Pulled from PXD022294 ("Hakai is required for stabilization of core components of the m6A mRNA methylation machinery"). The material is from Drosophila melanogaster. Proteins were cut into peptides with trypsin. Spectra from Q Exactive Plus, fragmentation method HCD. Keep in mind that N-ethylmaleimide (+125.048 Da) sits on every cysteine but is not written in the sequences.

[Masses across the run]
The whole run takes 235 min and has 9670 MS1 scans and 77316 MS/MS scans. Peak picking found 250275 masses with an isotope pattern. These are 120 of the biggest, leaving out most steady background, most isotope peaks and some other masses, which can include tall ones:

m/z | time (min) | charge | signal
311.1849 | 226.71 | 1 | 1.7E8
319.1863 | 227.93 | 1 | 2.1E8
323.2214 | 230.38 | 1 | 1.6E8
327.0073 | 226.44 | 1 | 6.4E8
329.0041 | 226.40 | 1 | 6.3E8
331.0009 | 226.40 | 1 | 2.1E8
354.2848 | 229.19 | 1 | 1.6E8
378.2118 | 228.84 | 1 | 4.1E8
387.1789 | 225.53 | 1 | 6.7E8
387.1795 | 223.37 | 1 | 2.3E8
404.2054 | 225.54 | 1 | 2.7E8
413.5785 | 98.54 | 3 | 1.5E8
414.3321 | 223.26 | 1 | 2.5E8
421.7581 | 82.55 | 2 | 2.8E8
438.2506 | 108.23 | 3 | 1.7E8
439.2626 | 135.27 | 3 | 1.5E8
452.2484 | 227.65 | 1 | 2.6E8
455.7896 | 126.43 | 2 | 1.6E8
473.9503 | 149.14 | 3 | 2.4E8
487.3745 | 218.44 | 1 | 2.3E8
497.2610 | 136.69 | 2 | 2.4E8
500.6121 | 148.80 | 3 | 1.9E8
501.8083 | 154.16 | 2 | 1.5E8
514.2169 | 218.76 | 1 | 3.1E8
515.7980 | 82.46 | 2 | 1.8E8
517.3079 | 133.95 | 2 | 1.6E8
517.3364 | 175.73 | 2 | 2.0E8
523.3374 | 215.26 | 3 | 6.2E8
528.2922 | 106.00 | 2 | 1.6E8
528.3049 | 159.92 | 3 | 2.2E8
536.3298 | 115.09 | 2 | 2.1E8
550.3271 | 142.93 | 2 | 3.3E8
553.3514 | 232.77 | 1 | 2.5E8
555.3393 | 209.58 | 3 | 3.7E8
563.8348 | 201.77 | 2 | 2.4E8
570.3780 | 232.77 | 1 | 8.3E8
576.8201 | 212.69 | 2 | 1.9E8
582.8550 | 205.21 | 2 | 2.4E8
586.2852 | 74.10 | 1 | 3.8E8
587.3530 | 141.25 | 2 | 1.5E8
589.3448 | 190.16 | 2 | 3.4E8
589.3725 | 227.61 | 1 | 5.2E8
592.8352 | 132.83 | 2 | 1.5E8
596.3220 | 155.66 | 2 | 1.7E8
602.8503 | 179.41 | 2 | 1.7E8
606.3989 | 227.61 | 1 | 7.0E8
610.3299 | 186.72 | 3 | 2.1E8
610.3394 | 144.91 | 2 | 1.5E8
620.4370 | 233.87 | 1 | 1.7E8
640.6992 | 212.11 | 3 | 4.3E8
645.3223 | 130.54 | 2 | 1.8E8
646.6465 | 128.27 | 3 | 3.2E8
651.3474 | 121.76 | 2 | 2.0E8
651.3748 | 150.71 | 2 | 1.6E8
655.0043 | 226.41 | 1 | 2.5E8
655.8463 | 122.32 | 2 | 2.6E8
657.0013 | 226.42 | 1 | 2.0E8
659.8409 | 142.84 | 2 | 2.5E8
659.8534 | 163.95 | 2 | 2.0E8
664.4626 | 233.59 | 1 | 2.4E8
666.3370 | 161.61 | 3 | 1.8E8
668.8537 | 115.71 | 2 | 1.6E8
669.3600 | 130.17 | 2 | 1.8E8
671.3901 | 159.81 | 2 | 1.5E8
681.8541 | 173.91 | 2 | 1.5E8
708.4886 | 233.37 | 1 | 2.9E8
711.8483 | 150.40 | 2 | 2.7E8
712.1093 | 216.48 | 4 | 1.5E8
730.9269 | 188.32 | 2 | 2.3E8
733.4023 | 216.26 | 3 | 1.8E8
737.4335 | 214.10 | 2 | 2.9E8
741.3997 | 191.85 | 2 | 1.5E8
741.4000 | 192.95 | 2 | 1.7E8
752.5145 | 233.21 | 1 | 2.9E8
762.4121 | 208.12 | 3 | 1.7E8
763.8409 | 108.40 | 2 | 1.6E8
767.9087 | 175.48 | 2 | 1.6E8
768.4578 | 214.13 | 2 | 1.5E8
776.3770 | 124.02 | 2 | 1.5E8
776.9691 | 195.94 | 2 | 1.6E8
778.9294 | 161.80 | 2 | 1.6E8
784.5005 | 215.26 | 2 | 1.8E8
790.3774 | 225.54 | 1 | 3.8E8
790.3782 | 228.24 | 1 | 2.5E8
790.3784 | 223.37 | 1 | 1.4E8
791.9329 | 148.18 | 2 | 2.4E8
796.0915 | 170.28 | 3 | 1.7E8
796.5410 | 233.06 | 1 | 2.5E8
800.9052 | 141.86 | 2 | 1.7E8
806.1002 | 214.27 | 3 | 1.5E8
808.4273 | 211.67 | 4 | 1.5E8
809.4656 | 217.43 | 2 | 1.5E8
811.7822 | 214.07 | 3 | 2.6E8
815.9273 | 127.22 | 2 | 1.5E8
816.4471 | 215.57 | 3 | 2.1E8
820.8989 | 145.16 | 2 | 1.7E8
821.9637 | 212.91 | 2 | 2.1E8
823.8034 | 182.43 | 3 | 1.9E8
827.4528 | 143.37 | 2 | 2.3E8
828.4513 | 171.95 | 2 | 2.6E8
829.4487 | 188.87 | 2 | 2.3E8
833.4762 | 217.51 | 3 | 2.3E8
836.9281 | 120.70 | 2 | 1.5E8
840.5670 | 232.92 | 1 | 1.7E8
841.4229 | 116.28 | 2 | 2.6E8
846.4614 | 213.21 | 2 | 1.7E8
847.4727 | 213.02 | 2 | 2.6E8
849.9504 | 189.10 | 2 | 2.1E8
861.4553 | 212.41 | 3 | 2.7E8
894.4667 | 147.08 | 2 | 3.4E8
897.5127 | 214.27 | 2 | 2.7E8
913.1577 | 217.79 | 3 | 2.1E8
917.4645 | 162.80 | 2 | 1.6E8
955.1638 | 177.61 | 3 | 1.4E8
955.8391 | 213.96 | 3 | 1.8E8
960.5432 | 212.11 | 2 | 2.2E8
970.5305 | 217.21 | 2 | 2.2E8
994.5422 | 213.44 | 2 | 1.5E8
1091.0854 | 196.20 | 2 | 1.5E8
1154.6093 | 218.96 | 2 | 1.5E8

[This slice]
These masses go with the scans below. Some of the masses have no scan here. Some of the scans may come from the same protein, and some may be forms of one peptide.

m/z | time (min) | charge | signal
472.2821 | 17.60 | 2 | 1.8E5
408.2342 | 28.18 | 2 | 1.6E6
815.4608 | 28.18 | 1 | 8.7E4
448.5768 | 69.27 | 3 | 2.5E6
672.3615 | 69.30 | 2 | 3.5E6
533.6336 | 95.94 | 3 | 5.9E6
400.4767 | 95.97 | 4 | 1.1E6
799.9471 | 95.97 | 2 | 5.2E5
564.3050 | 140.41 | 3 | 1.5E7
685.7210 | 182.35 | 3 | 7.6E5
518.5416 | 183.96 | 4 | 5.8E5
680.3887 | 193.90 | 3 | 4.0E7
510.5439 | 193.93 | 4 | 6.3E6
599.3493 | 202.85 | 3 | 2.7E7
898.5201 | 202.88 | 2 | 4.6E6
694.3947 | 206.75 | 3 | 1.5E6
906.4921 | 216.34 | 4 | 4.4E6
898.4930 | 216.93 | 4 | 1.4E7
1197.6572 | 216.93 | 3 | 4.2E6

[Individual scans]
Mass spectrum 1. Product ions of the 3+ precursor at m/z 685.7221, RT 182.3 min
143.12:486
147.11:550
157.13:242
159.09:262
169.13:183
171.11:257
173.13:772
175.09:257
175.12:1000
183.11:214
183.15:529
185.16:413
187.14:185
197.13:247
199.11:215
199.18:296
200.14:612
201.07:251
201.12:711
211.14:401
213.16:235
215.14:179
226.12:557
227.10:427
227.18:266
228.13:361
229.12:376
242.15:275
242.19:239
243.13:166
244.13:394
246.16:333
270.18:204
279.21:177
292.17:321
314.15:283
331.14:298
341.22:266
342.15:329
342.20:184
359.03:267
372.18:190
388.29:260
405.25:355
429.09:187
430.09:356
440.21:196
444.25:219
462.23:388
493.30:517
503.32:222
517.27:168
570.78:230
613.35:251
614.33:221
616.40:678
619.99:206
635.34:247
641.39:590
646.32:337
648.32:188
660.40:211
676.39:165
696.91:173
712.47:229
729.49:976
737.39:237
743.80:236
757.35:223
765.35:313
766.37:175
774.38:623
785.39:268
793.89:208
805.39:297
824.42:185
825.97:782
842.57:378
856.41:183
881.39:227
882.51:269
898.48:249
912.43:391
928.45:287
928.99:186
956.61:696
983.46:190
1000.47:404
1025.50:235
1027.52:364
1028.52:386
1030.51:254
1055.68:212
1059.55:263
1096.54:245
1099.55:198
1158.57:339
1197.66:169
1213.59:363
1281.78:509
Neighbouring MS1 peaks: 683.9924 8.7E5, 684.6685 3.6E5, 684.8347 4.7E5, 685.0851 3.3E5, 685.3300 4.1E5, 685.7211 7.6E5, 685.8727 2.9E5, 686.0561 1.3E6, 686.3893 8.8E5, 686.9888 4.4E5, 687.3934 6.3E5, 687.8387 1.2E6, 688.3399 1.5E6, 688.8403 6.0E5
Candidate sequences: {"DKTVW(ox)QPEVNILLDLKK": "fairly high"}
Source protein: Methionine--tRNA ligase, cytoplasmic (MetRS, A1ZBE9)
Marked peaks: 147.11 is y1 | 388.29 is y3 | 503.32 is y4 | 616.40 is y5 | 729.49 is y6 | 842.57 is y7 | 956.61 is y8 | 1055.68 is y9 | 1281.78 is y11 | 641.39 is y11²⁺ | 244.13 is b2 | 444.25 is b4 | 646.32 is b5 | 774.38 is b6 | 1000.47 is b8 | 1099.55 is b9 | 1213.59 is b10 | 696.91 is y12-NH3²⁺ | 226.12 is b2-H2O | 227.10 is b2-NH3 | 757.35 is b6-NH3 | 341.22 is int. NIL | 342.20 is int. LLD | 440.21 is int. PEVN | 159.09 is imm W

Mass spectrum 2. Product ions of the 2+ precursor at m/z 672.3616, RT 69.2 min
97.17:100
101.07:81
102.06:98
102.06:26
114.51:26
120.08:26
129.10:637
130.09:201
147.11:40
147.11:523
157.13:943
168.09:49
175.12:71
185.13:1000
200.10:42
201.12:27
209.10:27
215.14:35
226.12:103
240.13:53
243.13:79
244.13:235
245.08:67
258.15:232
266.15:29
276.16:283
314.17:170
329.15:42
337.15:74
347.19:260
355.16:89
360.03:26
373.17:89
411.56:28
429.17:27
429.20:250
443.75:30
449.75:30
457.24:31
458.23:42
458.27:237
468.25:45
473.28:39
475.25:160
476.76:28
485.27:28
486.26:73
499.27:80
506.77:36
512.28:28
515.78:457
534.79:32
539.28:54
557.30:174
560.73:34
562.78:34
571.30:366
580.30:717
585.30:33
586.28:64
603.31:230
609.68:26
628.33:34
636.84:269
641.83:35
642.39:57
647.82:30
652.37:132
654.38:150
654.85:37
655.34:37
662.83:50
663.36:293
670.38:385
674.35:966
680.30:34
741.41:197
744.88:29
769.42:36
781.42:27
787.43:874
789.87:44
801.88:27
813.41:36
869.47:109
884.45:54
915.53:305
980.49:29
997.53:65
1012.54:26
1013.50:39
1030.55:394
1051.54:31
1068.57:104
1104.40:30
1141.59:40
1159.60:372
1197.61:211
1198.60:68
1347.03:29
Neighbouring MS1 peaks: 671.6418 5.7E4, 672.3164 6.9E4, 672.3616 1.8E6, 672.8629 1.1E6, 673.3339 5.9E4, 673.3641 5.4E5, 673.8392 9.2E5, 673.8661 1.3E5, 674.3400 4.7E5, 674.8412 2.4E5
Candidate sequences: {"ALEDKIAQQAEK": "high"}
Source protein: Methionine--tRNA ligase, cytoplasmic (MetRS, A1ZBE9)
Marked peaks: 147.11 is y1 | 276.16 is y2 | 347.19 is y3 | 475.25 is y4 | 603.31 is y5 | 674.35 is y6 | 787.43 is y7 | 915.53 is y8 | 458.27 is y8²⁺ | 1030.55 is y9 | 515.78 is y9²⁺ | 1159.60 is y10 | 580.30 is y10²⁺ | 636.84 is y11²⁺ | 185.13 is b2 | 314.17 is b3 | 429.20 is b4 | 557.30 is b5 | 670.38 is b6 | 741.41 is b7 | 869.47 is b8 | 997.53 is b9 | 499.27 is b9²⁺ | 1068.57 is b10 | 534.79 is b10²⁺ | 1197.61 is b11 | 129.10 is y1-H2O | 130.09 is y1-NH3 | 258.15 is y2-H2O | 457.24 is y4-H2O | 458.23 is y4-NH3 | 585.30 is y5-H2O | 586.28 is y5-NH3 | 769.42 is y7-H2O | 449.75 is y8-NH3²⁺ | 1012.54 is y9-H2O | 506.77 is y9-H2O²⁺ | 1141.59 is y10-H2O | 571.30 is y10-H2O²⁺ | 628.33 is y11-NH3²⁺ | 539.28 is b5-H2O | 652.37 is b6-H2O | 1051.54 is b10-NH3 | 157.13 is a2 | 642.39 is a6 | 663.36 is precursor-H2O²⁺ | 200.10 is int. AQ | 215.14 is int. LE-CO | 243.13 is int. LE | 244.13 is int. DK | 245.08 is int. ED | 329.15 is int. QAE | 355.16 is int. EDK-H2O | 373.17 is int. EDK | 486.26 is int. LEDK | 101.07 is imm Q | 102.06 is imm E

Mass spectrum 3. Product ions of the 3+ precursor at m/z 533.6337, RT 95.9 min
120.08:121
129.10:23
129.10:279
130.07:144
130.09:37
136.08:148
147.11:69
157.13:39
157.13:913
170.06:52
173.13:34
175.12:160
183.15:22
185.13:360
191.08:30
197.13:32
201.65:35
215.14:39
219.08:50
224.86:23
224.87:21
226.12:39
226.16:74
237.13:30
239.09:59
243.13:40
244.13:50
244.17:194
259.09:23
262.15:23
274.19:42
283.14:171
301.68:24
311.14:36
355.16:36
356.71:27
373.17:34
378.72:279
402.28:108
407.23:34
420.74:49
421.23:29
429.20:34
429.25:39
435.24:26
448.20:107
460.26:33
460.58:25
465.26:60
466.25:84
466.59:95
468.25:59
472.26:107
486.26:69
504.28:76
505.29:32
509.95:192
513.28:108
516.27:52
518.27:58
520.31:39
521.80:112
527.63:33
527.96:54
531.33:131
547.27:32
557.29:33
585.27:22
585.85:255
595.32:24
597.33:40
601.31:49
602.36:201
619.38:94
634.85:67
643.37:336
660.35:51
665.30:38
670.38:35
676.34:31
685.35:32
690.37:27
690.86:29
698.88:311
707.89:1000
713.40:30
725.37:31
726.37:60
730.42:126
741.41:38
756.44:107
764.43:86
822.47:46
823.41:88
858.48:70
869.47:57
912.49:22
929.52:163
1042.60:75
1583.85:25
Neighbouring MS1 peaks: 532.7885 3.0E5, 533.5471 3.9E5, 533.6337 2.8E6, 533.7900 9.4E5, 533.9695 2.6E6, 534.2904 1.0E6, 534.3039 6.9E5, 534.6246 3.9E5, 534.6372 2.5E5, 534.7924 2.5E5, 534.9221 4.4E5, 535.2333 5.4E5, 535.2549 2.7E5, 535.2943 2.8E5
Relative to scan 2, the neutral mass is about 255.17 Da heavier. The peaks in common include scan 2's b2, b4, b5, b6, b7 and b8. Shifted by that mass: scan 2's y1 to 402.28 (y3 here), y2 to 531.33 (y4 here), y3 to 602.36 (y5 here), y4 to 730.42 (y6 here), y5 to 858.48 (y7 here).
Candidate sequences: {"ALEDKIAQQAEKVR": "high"}
Source protein: Methionine--tRNA ligase, cytoplasmic (MetRS, A1ZBE9)
Marked peaks: 175.12 is y1 | 274.19 is y2 | 402.28 is y3 | 201.65 is y3²⁺ | 531.33 is y4 | 602.36 is y5 | 301.68 is y5²⁺ | 730.42 is y6 | 858.48 is y7 | 929.52 is y8 | 465.26 is y8²⁺ | 1042.60 is y9 | 521.80 is y9²⁺ | 585.85 is y10²⁺ | 643.37 is y11²⁺ | 429.25 is y11³⁺ | 707.89 is y12²⁺ | 472.26 is y12³⁺ | 764.43 is y13²⁺ | 509.95 is y13³⁺ | 185.13 is b2 | 429.20 is b4 | 557.29 is b5 | 670.38 is b6 | 741.41 is b7 | 869.47 is b8 | 435.24 is b8²⁺ | 713.40 is y6-NH3 | 356.71 is y6-H2O²⁺ | 420.74 is y7-H2O²⁺ | 421.23 is y7-NH3²⁺ | 912.49 is y8-NH3 | 634.85 is y11-NH3²⁺ | 698.88 is y12-H2O²⁺ | 157.13 is a2 | 527.63 is precursor-H2O³⁺ | 527.96 is precursor-NH3³⁺ | 215.14 is int. LE-CO | 243.13 is int. LE | 244.13 is int. DK | 355.16 is int. EDK-H2O | 373.17 is int. EDK | 486.26 is int. LEDK

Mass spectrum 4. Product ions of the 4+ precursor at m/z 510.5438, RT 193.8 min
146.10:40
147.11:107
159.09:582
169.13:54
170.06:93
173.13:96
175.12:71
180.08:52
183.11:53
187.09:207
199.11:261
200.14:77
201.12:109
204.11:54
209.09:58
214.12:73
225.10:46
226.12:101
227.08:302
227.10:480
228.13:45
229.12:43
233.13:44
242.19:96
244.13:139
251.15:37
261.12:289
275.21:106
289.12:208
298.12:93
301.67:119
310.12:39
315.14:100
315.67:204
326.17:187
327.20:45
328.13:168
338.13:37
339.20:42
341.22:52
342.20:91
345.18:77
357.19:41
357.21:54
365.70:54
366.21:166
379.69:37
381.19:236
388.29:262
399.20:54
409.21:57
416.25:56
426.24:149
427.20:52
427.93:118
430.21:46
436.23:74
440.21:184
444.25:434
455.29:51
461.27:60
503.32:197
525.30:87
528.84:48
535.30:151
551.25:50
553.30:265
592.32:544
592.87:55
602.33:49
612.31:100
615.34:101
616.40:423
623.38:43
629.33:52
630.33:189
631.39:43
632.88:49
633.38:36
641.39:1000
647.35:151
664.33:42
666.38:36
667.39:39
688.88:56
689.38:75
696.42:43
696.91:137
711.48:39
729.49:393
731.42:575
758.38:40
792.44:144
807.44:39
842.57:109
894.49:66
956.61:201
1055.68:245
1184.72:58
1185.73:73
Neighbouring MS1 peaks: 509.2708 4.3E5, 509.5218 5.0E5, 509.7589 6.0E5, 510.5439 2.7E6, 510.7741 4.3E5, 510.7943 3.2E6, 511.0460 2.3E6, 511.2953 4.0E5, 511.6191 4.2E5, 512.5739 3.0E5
Compared with scan 1, the neutral mass is about 16.00 Da lighter. Shared peaks include that scan's y3, y4, y5, y6, y7, y8, y9 and y11²⁺. Moved by the same mass: scan 1's b5 to 630.33, b6 to 758.38.
Candidate sequences: {"DKTVWQPEVNILLDLKK": "high"}
Source protein: Methionine--tRNA ligase, cytoplasmic (MetRS, A1ZBE9)
Marked peaks: 147.11 is y1 | 275.21 is y2 | 388.29 is y3 | 503.32 is y4 | 616.40 is y5 | 729.49 is y6 | 842.57 is y7 | 956.61 is y8 | 1055.68 is y9 | 1184.72 is y10 | 592.87 is y10²⁺ | 641.39 is y11²⁺ | 427.93 is y11³⁺ | 244.13 is b2 | 345.18 is b3 | 444.25 is b4 | 630.33 is b5 | 315.67 is b5²⁺ | 758.38 is b6 | 379.69 is b6²⁺ | 711.48 is y6-H2O | 632.88 is y11-NH3²⁺ | 696.42 is y12-H2O²⁺ | 696.91 is y12-NH3²⁺ | 226.12 is b2-H2O | 227.10 is b2-NH3 | 426.24 is b4-H2O | 612.31 is b5-H2O | 416.25 is a4 | 602.33 is a5 | 173.13 is int. TV-CO | 183.11 is int. TV-H2O | 200.14 is int. NI-CO | 201.12 is int. TV | 214.12 is int. VN | 228.13 is int. NI | 229.12 is int. EV | 242.19 is int. LK | 315.14 is int. WQ | 326.17 is int. PEV | 327.20 is int. VNI | 341.22 is int. NIL | 342.20 is int. LLD | 357.21 is int. DLK | 440.21 is int. PEVN | 455.29 is int. ILLD | 553.30 is int. PEVNI | 666.38 is int. PEVNIL | 159.09 is imm W | 1185.73 is y10 M+1

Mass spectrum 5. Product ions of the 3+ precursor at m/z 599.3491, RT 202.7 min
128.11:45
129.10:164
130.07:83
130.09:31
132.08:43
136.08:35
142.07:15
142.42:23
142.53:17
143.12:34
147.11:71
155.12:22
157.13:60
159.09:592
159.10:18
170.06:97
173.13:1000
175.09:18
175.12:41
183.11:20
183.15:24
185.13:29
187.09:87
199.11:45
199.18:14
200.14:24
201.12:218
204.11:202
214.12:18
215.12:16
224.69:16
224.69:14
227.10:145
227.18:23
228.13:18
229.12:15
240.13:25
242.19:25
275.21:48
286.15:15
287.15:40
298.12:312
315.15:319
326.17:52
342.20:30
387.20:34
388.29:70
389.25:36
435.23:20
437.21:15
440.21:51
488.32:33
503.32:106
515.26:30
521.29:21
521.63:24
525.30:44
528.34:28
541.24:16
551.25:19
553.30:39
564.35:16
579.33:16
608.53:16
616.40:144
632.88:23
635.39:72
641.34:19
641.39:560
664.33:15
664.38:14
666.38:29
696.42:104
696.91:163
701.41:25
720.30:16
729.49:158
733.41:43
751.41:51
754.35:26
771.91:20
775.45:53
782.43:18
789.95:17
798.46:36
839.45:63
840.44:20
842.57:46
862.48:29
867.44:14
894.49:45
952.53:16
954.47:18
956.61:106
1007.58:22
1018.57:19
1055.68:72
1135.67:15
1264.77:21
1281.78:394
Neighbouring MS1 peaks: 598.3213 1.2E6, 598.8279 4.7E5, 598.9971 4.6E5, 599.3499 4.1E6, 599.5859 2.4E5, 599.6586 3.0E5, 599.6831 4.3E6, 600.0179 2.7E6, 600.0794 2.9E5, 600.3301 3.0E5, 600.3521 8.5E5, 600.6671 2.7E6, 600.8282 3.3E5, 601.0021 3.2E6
Relative to scan 4, the neutral mass is about 243.12 Da lighter. Shared peaks include that scan's y3, y4, y5, y6, y7, y8, y9 and y11²⁺. Shifted by that mass: scan 4's b4 to 201.12 (b2 here), b5 to 387.20 (b3 here), b6 to 515.26 (b4 here).
Candidate sequences: {"TVWQPEVNILLDLKK": "high"}
Source protein: Methionine--tRNA ligase, cytoplasmic (MetRS, A1ZBE9)
Marked peaks: 147.11 is y1 | 275.21 is y2 | 388.29 is y3 | 503.32 is y4 | 616.40 is y5 | 729.49 is y6 | 842.57 is y7 | 956.61 is y8 | 1055.68 is y9 | 528.34 is y9²⁺ | 1281.78 is y11 | 641.39 is y11²⁺ | 798.46 is y13²⁺ | 201.12 is b2 | 387.20 is b3 | 515.26 is b4 | 954.47 is b8 | 129.10 is y1-H2O | 130.09 is y1-NH3 | 632.88 is y11-NH3²⁺ | 696.42 is y12-H2O²⁺ | 696.91 is y12-NH3²⁺ | 789.95 is y13-NH3²⁺ | 183.11 is b2-H2O | 173.13 is a2 | 199.11 is int. PE-CO | 199.18 is int. IL-CO | 200.14 is int. NI-CO | 214.12 is int. VN | 227.10 is int. PE | 227.18 is int. IL | 228.13 is int. NI | 229.12 is int. EV | 242.19 is int. LK | 286.15 is int. VW | 287.15 is int. WQ-CO | 315.15 is int. WQ | 326.17 is int. PEV | 342.20 is int. LLD | 440.21 is int. PEVN | 541.24 is int. WQPE | 553.30 is int. PEVNI | 666.38 is int. PEVNIL | 159.09 is imm W

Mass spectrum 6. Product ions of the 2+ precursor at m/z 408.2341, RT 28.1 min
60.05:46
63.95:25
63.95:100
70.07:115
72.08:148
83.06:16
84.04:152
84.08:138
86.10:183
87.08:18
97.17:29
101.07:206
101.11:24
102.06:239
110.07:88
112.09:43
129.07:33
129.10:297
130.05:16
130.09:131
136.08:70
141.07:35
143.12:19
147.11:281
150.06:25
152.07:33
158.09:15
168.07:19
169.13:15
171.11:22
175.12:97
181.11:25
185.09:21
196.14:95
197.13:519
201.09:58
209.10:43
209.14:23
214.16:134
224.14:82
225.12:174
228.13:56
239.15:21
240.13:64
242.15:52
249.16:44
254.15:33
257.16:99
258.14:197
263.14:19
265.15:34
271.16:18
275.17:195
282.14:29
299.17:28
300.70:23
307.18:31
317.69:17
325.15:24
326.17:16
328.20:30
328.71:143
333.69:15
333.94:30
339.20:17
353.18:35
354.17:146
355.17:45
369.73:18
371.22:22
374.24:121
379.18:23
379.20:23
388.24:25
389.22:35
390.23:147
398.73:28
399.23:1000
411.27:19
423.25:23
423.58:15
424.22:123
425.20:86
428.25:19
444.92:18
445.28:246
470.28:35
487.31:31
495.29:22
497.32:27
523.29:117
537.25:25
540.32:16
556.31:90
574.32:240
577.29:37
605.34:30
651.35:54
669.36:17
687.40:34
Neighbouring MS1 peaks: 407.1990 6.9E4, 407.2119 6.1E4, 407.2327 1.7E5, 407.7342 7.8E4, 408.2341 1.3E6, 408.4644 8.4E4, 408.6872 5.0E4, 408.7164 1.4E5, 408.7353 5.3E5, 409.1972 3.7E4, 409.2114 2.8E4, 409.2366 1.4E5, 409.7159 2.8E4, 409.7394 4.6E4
Candidate sequences: {"QLEAVQK": "high"}
Source protein: Methionine--tRNA ligase, cytoplasmic (MetRS, A1ZBE9)
Marked peaks: 147.11 is y1 | 275.17 is y2 | 374.24 is y3 | 445.28 is y4 | 574.32 is y5 | 687.40 is y6 | 242.15 is b2 | 669.36 is b6 | 129.10 is y1-H2O | 130.09 is y1-NH3 | 257.16 is y2-H2O | 258.14 is y2-NH3 | 428.25 is y4-NH3 | 556.31 is y5-H2O | 224.14 is b2-H2O | 225.12 is b2-NH3 | 353.18 is b3-H2O | 354.17 is b3-NH3 | 424.22 is b4-H2O | 425.20 is b4-NH3 | 523.29 is b5-H2O | 651.35 is b6-H2O | 101.07 is a1 | 214.16 is a2 | 399.23 is precursor-H2O²⁺ | 143.12 is int. AV-CO | 171.11 is int. AV | 201.09 is int. EA | 228.13 is int. VQ | 299.17 is int. AVQ | 72.08 is imm V | 84.04 is imm E-H2O | 84.08 is imm K-NH3 | 86.10 is imm L/I | 101.11 is imm K | 102.06 is imm E

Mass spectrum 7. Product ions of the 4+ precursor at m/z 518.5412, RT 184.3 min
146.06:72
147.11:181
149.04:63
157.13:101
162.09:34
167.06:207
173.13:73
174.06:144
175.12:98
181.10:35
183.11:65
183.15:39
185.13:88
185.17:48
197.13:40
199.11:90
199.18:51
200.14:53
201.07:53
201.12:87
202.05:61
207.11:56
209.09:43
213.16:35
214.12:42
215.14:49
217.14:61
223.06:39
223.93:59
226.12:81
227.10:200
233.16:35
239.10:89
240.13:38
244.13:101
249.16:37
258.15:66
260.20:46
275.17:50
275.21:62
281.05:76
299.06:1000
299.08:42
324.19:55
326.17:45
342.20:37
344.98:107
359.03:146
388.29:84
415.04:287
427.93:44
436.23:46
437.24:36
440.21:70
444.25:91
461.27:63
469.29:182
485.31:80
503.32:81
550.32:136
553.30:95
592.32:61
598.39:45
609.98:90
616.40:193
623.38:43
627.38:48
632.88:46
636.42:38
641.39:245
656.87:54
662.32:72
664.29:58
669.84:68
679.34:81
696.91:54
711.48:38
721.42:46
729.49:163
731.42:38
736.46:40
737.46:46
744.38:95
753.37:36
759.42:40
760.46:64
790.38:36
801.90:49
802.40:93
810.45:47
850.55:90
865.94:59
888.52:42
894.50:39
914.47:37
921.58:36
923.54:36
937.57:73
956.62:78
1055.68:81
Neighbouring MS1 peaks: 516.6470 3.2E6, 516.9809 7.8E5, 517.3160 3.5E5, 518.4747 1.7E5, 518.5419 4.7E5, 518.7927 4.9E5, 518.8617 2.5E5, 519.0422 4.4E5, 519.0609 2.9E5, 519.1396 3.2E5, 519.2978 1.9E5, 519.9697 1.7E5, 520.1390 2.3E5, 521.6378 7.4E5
Relative to scan 4, this peptide measures about 31.99 Da heavier. Shared peaks include scan 4's y3, y4, y5, y6, y8, y9, y11²⁺ and y11³⁺. Moved by the same mass: that scan's b5 to 662.32, b6 to 790.38.
Candidate sequences: {"DKTVW(diox)QPEVNILLDLKK": "fairly high"}
Source protein: Methionine--tRNA ligase, cytoplasmic (MetRS, A1ZBE9)
Marked peaks: 147.11 is y1 | 275.21 is y2 | 388.29 is y3 | 503.32 is y4 | 616.40 is y5 | 729.49 is y6 | 956.62 is y8 | 1055.68 is y9 | 641.39 is y11²⁺ | 427.93 is y11³⁺ | 244.13 is b2 | 444.25 is b4 | 662.32 is b5 | 790.38 is b6 | 485.31 is y4-H2O | 598.39 is y5-H2O | 711.48 is y6-H2O | 632.88 is y11-NH3²⁺ | 696.91 is y12-NH3²⁺ | 226.12 is b2-H2O | 227.10 is b2-NH3 | 326.17 is int. PEV | 342.20 is int. LLD | 440.21 is int. PEVN | 553.30 is int. PEVNI

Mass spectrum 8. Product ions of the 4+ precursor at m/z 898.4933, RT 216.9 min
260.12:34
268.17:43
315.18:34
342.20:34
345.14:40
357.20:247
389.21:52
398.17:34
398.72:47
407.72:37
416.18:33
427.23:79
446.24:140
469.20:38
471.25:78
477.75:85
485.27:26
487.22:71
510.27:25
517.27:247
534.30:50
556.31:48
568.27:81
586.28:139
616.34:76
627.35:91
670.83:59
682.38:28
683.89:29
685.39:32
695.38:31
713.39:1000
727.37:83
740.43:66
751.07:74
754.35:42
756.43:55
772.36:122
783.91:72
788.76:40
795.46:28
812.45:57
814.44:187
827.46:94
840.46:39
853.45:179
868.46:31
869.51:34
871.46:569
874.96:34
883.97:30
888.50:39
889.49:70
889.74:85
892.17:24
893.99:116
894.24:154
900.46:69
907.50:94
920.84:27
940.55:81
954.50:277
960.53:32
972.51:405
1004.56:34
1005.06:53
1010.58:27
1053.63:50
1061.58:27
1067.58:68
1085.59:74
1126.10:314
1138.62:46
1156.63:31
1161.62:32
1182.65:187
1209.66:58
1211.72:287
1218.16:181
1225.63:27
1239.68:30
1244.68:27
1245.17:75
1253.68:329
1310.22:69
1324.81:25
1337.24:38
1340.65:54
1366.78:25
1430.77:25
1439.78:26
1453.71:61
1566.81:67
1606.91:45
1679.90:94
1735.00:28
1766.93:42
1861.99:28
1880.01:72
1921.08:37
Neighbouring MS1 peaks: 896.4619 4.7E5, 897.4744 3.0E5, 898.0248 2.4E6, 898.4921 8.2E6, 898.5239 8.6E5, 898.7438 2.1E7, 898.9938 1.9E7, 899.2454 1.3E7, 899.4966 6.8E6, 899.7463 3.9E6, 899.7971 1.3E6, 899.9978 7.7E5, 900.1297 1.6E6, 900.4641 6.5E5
Candidate sequences: {"ATGDAAVWKPEVDILLSLKNELAALTGTPVAGGQGK": "high"}
Source protein: Methionine--tRNA ligase, cytoplasmic (MetRS, A1ZBE9)
Marked peaks: 389.21 is y4 | 446.24 is y5 | 517.27 is y6 | 616.34 is y7 | 713.39 is y8 | 357.20 is y8²⁺ | 814.44 is y9 | 407.72 is y9²⁺ | 871.46 is y10 | 972.51 is y11 | 1085.59 is y12 | 1156.63 is y13 | 345.14 is b4 | 416.18 is b5 | 487.22 is b6 | 586.28 is b7 | 772.36 is b8 | 900.46 is b9 | 1225.63 is b12 | 1340.65 is b13 | 670.83 is b13²⁺ | 727.37 is b14²⁺ | 1566.81 is b15 | 783.91 is b15²⁺ | 1679.90 is b16 | 840.46 is b16²⁺ | 1766.93 is b17 | 883.97 is b17²⁺ | 1880.01 is b18 | 1004.56 is b19²⁺ | 1061.58 is b20²⁺ | 1126.10 is b21²⁺ | 751.07 is b21³⁺ | 1182.65 is b22²⁺ | 788.76 is b22³⁺ | 1218.16 is b23²⁺ | 812.45 is b23³⁺ | 1253.68 is b24²⁺ | 1310.22 is b25²⁺ | 907.50 is b26³⁺ | 1439.78 is b28²⁺ | 398.72 is y9-H2O²⁺ | 853.45 is y10-H2O | 427.23 is y10-H2O²⁺ | 954.50 is y11-H2O | 477.75 is y11-H2O²⁺ | 1067.58 is y12-H2O | 534.30 is y12-H2O²⁺ | 1138.62 is y13-H2O | 1209.66 is y14-H2O | 1337.24 is y27-H2O²⁺ | 398.17 is b5-H2O | 469.20 is b6-H2O | 568.27 is b7-H2O | 754.35 is b8-H2O | 874.96 is b17-H2O²⁺ | 1861.99 is b18-H2O | 1244.68 is b24-H2O²⁺ | 1245.17 is b24-NH3²⁺ | 1430.77 is b28-H2O²⁺ | 893.99 is precursor-H2O⁴⁺ | 894.24 is precursor-NH3⁴⁺ | 260.12 is int. TGT | 268.17 is int. PVA | 315.18 is int. WK | 342.20 is int. DIL | 485.27 is int. LKNE | 510.27 is int. PVAGGQ | 1005.06 is b19²⁺ M+1

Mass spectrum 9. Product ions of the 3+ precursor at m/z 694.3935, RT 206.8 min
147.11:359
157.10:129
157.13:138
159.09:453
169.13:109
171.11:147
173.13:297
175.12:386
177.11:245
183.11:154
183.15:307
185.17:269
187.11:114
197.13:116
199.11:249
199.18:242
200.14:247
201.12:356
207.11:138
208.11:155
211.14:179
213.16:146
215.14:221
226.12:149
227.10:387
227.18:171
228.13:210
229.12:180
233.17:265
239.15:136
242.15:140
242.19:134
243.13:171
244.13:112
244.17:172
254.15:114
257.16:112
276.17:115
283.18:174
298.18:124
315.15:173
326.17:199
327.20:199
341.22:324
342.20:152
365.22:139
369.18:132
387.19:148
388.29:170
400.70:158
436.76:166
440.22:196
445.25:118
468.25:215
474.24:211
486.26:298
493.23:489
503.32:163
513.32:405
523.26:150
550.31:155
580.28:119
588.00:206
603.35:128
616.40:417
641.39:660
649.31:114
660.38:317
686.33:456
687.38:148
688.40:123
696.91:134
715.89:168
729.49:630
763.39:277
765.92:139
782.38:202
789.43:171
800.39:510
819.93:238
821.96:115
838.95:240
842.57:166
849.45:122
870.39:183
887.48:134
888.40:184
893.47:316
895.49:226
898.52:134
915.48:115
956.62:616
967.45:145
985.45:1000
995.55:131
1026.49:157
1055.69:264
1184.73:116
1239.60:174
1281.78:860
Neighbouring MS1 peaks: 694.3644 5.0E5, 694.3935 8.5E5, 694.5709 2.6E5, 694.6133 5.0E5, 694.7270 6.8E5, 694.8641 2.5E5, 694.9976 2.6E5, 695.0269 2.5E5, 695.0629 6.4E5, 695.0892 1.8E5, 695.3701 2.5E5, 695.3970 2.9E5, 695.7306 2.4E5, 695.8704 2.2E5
Candidate sequences: {"(ac)-DKTVWQPEVNILLDLKK": "very low"}
Source protein: Methionine--tRNA ligase, cytoplasmic (MetRS, A1ZBE9), if the peptide is right
Marked peaks: 147.11 is y1 | 388.29 is y3 | 503.32 is y4 | 616.40 is y5 | 729.49 is y6 | 842.57 is y7 | 956.62 is y8 | 1055.69 is y9 | 1184.73 is y10 | 1281.78 is y11 | 641.39 is y11²⁺ | 898.52 is y15²⁺ | 387.19 is b3 | 486.26 is b4 | 800.39 is b6 | 400.70 is b6²⁺ | 1026.49 is b8 | 1239.60 is b10 | 696.91 is y12-NH3²⁺ | 369.18 is b3-H2O | 468.25 is b4-H2O | 782.38 is b6-H2O | 688.40 is precursor-H2O³⁺ | 326.17 is int. PEV | 327.20 is int. VNI | 341.22 is int. NIL | 342.20 is int. LLD | 440.22 is int. PEVN | 159.09 is imm W

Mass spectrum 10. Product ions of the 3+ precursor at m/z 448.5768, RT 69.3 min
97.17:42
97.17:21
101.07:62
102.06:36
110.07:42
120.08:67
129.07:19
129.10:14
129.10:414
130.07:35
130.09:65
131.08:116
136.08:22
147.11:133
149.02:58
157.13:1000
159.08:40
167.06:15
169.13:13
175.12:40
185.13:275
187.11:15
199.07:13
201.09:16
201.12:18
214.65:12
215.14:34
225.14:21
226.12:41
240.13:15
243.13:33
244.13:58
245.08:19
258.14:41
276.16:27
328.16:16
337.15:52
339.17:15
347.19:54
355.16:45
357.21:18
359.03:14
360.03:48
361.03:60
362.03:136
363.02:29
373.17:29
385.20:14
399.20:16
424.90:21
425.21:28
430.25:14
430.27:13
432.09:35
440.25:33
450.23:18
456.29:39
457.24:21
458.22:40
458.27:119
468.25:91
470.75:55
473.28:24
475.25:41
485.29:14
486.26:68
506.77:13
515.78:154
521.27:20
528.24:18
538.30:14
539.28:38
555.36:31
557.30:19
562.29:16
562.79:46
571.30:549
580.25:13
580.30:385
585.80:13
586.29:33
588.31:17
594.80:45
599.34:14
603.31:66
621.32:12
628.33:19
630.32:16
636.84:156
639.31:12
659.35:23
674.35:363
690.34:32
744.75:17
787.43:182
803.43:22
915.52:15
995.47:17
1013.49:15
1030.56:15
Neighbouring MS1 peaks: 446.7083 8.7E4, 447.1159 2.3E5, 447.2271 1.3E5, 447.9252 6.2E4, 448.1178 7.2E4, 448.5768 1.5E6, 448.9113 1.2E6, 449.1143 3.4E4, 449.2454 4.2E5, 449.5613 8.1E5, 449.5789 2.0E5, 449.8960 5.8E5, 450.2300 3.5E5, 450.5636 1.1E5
Same neutral mass as scan 2, in a different charge state and at about the same time. Recurring here: scan 2's y6, y7, y8, y8²⁺, y9, y9²⁺, y10²⁺ and y11²⁺.
Candidate sequences: {"ALEDKIAQQAEK": "high"}
Source protein: Methionine--tRNA ligase, cytoplasmic (MetRS, A1ZBE9)
Marked peaks: 147.11 is y1 | 276.16 is y2 | 347.19 is y3 | 475.25 is y4 | 603.31 is y5 | 674.35 is y6 | 787.43 is y7 | 915.52 is y8 | 458.27 is y8²⁺ | 1030.56 is y9 | 515.78 is y9²⁺ | 580.30 is y10²⁺ | 636.84 is y11²⁺ | 424.90 is y11³⁺ | 185.13 is b2 | 557.30 is b5 | 129.10 is y1-H2O | 130.09 is y1-NH3 | 258.14 is y2-H2O | 457.24 is y4-H2O | 458.22 is y4-NH3 | 586.29 is y5-NH3 | 506.77 is y9-H2O²⁺ | 571.30 is y10-H2O²⁺ | 628.33 is y11-NH3²⁺ | 539.28 is b5-H2O | 157.13 is a2 | 201.09 is int. AE | 215.14 is int. LE-CO | 243.13 is int. LE | 244.13 is int. DK | 245.08 is int. ED | 328.16 is int. AQQ | 355.16 is int. EDK-H2O | 357.21 is int. DKI | 373.17 is int. EDK | 399.20 is int. AQQA | 486.26 is int. LEDK | 101.07 is imm Q | 102.06 is imm E

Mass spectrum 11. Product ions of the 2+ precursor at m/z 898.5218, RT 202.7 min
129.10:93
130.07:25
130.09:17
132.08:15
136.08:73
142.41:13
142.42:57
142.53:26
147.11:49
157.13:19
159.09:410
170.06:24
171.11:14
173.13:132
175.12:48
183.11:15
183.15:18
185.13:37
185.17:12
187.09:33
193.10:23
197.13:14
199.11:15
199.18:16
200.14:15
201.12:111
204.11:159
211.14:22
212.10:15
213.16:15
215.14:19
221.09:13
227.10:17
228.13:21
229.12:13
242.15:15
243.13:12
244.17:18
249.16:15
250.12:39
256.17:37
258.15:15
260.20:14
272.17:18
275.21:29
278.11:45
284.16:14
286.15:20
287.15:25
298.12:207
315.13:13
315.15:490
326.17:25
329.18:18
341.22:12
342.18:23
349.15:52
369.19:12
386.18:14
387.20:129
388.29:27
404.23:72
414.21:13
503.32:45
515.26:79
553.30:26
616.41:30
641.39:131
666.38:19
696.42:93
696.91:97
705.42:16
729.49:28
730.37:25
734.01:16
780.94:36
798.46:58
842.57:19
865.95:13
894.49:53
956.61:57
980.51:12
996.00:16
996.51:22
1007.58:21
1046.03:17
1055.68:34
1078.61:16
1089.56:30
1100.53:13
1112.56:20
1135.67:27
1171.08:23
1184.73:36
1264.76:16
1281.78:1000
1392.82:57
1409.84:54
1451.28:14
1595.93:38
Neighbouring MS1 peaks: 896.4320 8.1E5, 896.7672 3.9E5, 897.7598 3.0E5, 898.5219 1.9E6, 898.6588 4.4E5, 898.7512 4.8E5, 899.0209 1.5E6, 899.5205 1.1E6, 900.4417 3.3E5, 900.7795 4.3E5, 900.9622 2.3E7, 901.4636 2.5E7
The same neutral mass as scan 5, at another charge and at about the same time. Shared peaks include that scan's y5, y6, y7, y8, y9, y11, y11²⁺ and y13²⁺.
Candidate sequences: {"TVWQPEVNILLDLKK": "high"}
Source protein: Methionine--tRNA ligase, cytoplasmic (MetRS, A1ZBE9)
Marked peaks: 147.11 is y1 | 275.21 is y2 | 388.29 is y3 | 503.32 is y4 | 616.41 is y5 | 729.49 is y6 | 842.57 is y7 | 956.61 is y8 | 1055.68 is y9 | 1184.73 is y10 | 1281.78 is y11 | 641.39 is y11²⁺ | 1409.84 is y12 | 705.42 is y12²⁺ | 1595.93 is y13 | 798.46 is y13²⁺ | 201.12 is b2 | 387.20 is b3 | 515.26 is b4 | 129.10 is y1-H2O | 130.09 is y1-NH3 | 1264.76 is y11-NH3 | 1392.82 is y12-NH3 | 696.42 is y12-H2O²⁺ | 696.91 is y12-NH3²⁺ | 183.11 is b2-H2O | 369.19 is b3-H2O | 173.13 is a2 | 199.11 is int. PE-CO | 200.14 is int. NI-CO | 227.10 is int. PE | 228.13 is int. NI | 229.12 is int. EV | 286.15 is int. VW | 287.15 is int. WQ-CO | 315.15 is int. WQ | 326.17 is int. PEV | 341.22 is int. NIL | 414.21 is int. VWQ | 553.30 is int. PEVNI | 666.38 is int. PEVNIL | 159.09 is imm W

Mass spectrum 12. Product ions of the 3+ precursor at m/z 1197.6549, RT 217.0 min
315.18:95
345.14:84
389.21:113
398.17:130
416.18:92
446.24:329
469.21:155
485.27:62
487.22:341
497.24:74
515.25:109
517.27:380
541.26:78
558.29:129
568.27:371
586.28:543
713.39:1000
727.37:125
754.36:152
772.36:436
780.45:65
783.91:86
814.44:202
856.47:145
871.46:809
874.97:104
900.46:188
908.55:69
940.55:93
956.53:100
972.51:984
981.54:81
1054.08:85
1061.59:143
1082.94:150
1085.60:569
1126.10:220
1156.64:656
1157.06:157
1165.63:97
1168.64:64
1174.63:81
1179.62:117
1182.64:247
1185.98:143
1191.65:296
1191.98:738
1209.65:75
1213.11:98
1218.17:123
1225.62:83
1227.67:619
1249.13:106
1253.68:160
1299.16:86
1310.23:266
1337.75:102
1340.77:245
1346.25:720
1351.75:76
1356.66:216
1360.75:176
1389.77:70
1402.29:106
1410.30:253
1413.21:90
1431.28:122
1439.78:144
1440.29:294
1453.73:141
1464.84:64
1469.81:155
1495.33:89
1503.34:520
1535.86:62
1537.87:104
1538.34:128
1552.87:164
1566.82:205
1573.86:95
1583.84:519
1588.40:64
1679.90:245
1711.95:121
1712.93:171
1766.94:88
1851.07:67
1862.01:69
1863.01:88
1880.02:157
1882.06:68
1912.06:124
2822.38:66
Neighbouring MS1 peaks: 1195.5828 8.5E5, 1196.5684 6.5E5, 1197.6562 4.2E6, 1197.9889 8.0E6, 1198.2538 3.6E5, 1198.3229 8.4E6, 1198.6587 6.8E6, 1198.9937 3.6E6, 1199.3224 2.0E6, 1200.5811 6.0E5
Same neutral mass as scan 8, in a different charge state and at about the same time. Shared peaks include that scan's y5, y6, y8, y9, y10, y11, y12 and y13.
Candidate sequences: {"ATGDAAVWKPEVDILLSLKNELAALTGTPVAGGQGK": "high"}
Source protein: Methionine--tRNA ligase, cytoplasmic (MetRS, A1ZBE9)
Marked peaks: 389.21 is y4 | 446.24 is y5 | 517.27 is y6 | 713.39 is y8 | 814.44 is y9 | 871.46 is y10 | 972.51 is y11 | 1085.60 is y12 | 1156.64 is y13 | 1227.67 is y14 | 1469.81 is y16 | 1583.84 is y17 | 1711.95 is y18 | 856.47 is y18²⁺ | 1912.06 is y20 | 956.53 is y20²⁺ | 1346.25 is y27²⁺ | 1410.30 is y28²⁺ | 1503.34 is y29²⁺ | 1552.87 is y30²⁺ | 1588.40 is y31²⁺ | 345.14 is b4 | 416.18 is b5 | 487.22 is b6 | 586.28 is b7 | 772.36 is b8 | 900.46 is b9 | 1225.62 is b12 | 1453.73 is b14 | 727.37 is b14²⁺ | 1566.82 is b15 | 783.91 is b15²⁺ | 1679.90 is b16 | 1766.94 is b17 | 1880.02 is b18 | 1061.59 is b20²⁺ | 1126.10 is b21²⁺ | 1182.64 is b22²⁺ | 1218.17 is b23²⁺ | 1253.68 is b24²⁺ | 1310.23 is b25²⁺ | 1360.75 is b26²⁺ | 1439.78 is b28²⁺ | 1209.65 is y14-H2O | 1337.75 is y27-NH3²⁺ | 398.17 is b5-H2O | 469.21 is b6-H2O | 568.27 is b7-H2O | 754.36 is b8-H2O | 874.97 is b17-H2O²⁺ | 1862.01 is b18-H2O | 1863.01 is b18-NH3 | 1351.75 is b26-H2O²⁺ | 1431.28 is b28-NH3²⁺ | 558.29 is a7 | 1191.65 is precursor-H2O³⁺ | 1191.98 is precursor-NH3³⁺ | 315.18 is int. WK | 485.27 is int. LKNE | 1440.29 is b28²⁺ M+1

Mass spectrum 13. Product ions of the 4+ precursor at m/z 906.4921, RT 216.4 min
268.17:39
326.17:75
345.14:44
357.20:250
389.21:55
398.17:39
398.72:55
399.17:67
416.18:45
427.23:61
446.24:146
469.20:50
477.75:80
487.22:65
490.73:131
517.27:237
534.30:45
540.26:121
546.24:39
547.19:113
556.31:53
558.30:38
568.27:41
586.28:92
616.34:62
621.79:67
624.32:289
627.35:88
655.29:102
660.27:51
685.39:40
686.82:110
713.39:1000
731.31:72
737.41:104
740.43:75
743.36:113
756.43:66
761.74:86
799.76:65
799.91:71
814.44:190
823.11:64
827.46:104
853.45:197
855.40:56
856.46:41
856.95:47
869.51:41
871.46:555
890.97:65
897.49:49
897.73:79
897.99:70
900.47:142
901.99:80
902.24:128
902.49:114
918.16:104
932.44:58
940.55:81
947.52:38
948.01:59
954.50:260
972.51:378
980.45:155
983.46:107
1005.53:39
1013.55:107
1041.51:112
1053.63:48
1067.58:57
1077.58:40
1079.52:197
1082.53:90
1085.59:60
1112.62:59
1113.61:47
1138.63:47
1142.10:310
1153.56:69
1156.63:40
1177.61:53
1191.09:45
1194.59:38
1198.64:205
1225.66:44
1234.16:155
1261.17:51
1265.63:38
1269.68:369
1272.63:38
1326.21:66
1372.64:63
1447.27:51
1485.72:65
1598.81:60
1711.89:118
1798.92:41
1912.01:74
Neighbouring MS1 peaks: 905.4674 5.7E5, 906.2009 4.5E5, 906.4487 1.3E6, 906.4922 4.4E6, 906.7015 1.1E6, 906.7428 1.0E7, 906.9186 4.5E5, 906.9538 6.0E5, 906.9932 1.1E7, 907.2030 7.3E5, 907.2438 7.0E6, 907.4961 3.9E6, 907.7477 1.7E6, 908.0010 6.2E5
Against scan 8, this peptide measures about 32.00 Da heavier. Shared peaks include that scan's y7, y8, y8²⁺, y9, y10, y11, y12 and y13. Moved by the same mass, divided by the ion's charge: that scan's b9 to 932.44, b13 to 1372.64, b13²⁺ to 686.82, b14²⁺ to 743.36, b15 to 1598.81.
Candidate sequences: {"ATGDAAVW(diox)KPEVDILLSLKNELAALTGTPVAGGQGK": "medium"}
Source protein: Methionine--tRNA ligase, cytoplasmic (MetRS, A1ZBE9), if the peptide is right
Marked peaks: 389.21 is y4 | 446.24 is y5 | 517.27 is y6 | 616.34 is y7 | 713.39 is y8 | 357.20 is y8²⁺ | 814.44 is y9 | 871.46 is y10 | 972.51 is y11 | 1085.59 is y12 | 1156.63 is y13 | 345.14 is b4 | 416.18 is b5 | 487.22 is b6 | 586.28 is b7 | 932.44 is b9 | 1372.64 is b13 | 686.82 is b13²⁺ | 1485.72 is b14 | 743.36 is b14²⁺ | 1598.81 is b15 | 799.91 is b15²⁺ | 1711.89 is b16 | 1798.92 is b17 | 1912.01 is b18 | 1077.58 is b20²⁺ | 1142.10 is b21²⁺ | 761.74 is b21³⁺ | 1198.64 is b22²⁺ | 1234.16 is b23²⁺ | 823.11 is b23³⁺ | 1269.68 is b24²⁺ | 1326.21 is b25²⁺ | 918.16 is b26³⁺ | 398.72 is y9-H2O²⁺ | 853.45 is y10-H2O | 427.23 is y10-H2O²⁺ | 954.50 is y11-H2O | 477.75 is y11-H2O²⁺ | 1067.58 is y12-H2O | 534.30 is y12-H2O²⁺ | 1138.63 is y13-H2O | 948.01 is y20-NH3²⁺ | 398.17 is b5-H2O | 469.20 is b6-H2O | 568.27 is b7-H2O | 890.97 is b17-H2O²⁺ | 1261.17 is b24-NH3²⁺ | 1447.27 is b28-NH3²⁺ | 901.99 is precursor-H2O⁴⁺ | 902.24 is precursor-NH3⁴⁺ | 268.17 is int. PVA | 326.17 is int. PEV | 902.49 is precursor-NH3⁴⁺ M+1

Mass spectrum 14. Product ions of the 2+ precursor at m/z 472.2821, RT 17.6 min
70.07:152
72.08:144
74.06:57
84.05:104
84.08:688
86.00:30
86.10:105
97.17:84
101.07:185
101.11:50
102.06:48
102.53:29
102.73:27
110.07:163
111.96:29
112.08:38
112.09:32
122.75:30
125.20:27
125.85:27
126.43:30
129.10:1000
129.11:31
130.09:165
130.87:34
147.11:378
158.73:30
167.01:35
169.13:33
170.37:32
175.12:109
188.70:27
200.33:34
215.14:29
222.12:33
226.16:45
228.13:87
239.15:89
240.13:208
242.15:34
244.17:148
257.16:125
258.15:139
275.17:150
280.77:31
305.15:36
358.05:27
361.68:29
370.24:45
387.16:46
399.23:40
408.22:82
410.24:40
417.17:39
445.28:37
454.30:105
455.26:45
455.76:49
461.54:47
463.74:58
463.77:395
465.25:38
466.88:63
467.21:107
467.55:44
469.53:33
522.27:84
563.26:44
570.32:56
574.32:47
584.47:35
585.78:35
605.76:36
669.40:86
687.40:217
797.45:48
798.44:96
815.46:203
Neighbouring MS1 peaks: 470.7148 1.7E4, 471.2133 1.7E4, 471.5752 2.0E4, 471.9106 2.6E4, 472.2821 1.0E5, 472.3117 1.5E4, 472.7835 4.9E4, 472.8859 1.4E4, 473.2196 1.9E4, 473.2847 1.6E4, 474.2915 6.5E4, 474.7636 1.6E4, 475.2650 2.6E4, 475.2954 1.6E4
Against scan 6, the neutral mass is about 128.10 Da heavier. Shared peaks include scan 6's y1, y2, y4, y5 and y6. Moved by the same mass: scan 6's b2 to 370.24 (b3 here), b6 to 797.45 (b7 here).
Candidate sequences: {"KQLEAVQK": "high"}
Source protein: Methionine--tRNA ligase, cytoplasmic (MetRS, A1ZBE9)
Marked peaks: 147.11 is y1 | 275.17 is y2 | 445.28 is y4 | 574.32 is y5 | 687.40 is y6 | 815.46 is y7 | 257.16 is b2 | 370.24 is b3 | 570.32 is b5 | 669.40 is b6 | 797.45 is b7 | 399.23 is b7²⁺ | 129.10 is y1-H2O | 130.09 is y1-NH3 | 258.15 is y2-NH3 | 798.44 is y7-NH3 | 239.15 is b2-H2O | 240.13 is b2-NH3 | 101.11 is a1 | 463.77 is precursor-NH3²⁺ | 72.08 is imm V | 84.05 is imm E-H2O | 84.08 is imm K-NH3 | 86.10 is imm L/I | 101.07 is imm Q | 102.06 is imm E

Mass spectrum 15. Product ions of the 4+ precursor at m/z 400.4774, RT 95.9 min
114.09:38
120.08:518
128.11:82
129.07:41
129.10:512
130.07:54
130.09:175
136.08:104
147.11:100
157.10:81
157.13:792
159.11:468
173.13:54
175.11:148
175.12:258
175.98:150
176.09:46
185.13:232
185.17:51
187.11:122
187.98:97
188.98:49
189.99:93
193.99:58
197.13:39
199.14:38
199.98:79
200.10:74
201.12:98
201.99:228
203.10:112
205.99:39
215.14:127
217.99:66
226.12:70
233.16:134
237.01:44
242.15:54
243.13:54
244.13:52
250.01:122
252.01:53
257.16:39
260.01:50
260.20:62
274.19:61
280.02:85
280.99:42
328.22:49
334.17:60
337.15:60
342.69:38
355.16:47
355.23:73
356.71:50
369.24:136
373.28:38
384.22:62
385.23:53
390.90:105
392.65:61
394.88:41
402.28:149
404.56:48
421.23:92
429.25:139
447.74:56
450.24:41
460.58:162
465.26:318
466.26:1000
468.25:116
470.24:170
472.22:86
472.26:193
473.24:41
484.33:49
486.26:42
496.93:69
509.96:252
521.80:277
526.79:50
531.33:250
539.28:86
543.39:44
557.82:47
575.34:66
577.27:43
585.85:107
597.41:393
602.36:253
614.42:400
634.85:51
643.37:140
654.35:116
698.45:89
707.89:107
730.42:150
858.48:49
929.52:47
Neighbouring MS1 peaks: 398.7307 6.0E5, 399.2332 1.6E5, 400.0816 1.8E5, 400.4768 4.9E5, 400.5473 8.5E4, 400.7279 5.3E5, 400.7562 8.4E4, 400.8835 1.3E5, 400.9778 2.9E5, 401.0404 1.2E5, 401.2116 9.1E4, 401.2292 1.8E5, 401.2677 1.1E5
Same neutral mass as scan 3, at another charge and at about the same time. Recurring here: scan 3's y8²⁺, y9²⁺, y10²⁺, y11²⁺, y11³⁺, y12²⁺, y12³⁺ and y13³⁺.
Candidate sequences: {"ALEDKIAQQAEKVR": "high"}
Source protein: Methionine--tRNA ligase, cytoplasmic (MetRS, A1ZBE9)
Marked peaks: 175.12 is y1 | 274.19 is y2 | 402.28 is y3 | 531.33 is y4 | 602.36 is y5 | 730.42 is y6 | 858.48 is y7 | 929.52 is y8 | 465.26 is y8²⁺ | 521.80 is y9²⁺ | 585.85 is y10²⁺ | 390.90 is y10³⁺ | 643.37 is y11²⁺ | 429.25 is y11³⁺ | 707.89 is y12²⁺ | 472.26 is y12³⁺ | 509.96 is y13³⁺ | 185.13 is b2 | 257.16 is y2-NH3 | 356.71 is y6-H2O²⁺ | 421.23 is y7-NH3²⁺ | 634.85 is y11-NH3²⁺ | 539.28 is b5-H2O | 654.35 is b12-H2O²⁺ | 157.13 is a2 | 486.26 is int. LEDK

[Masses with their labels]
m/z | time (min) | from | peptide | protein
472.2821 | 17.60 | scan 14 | KQLEAVQK | MetRS
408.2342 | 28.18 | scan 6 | QLEAVQK | MetRS
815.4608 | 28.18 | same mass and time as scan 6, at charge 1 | QLEAVQK | MetRS
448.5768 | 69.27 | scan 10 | ALEDKIAQQAEK | MetRS
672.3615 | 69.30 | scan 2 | ALEDKIAQQAEK | MetRS
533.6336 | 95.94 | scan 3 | ALEDKIAQQAEKVR | MetRS
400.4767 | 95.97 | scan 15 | ALEDKIAQQAEKVR | MetRS
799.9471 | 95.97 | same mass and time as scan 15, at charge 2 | ALEDKIAQQAEKVR | MetRS
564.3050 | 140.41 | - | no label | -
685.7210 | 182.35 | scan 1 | DKTVW(ox)QPEVNILLDLKK | MetRS
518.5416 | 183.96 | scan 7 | DKTVW(diox)QPEVNILLDLKK | MetRS
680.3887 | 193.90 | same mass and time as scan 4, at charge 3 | DKTVWQPEVNILLDLKK | MetRS
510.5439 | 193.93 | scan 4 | DKTVWQPEVNILLDLKK | MetRS
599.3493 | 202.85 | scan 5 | TVWQPEVNILLDLKK | MetRS
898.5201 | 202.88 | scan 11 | TVWQPEVNILLDLKK | MetRS
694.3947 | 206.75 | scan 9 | (ac)-DKTVWQPEVNILLDLKK (only a guess) | MetRS, if the peptide is right
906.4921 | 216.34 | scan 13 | ATGDAAVW(diox)KPEVDILLSLKNELAALTGTPVAGGQGK (uncertain) | MetRS, if the peptide is right
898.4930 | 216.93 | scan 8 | ATGDAAVWKPEVDILLSLKNELAALTGTPVAGGQGK | MetRS
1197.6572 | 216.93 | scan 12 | ATGDAAVWKPEVDILLSLKNELAALTGTPVAGGQGK | MetRS

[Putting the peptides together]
- Scans 1, 2, 3, 4, 5, 6, 7, 8, 10, 11, 12, 14 and 15: 7 peptides of Methionine--tRNA ligase, cytoplasmic (MetRS, A1ZBE9). These scans cover residues 915-938, 965-978 and 982-1017 of its 1022 residues. Scans 9 and 13 may belong here too.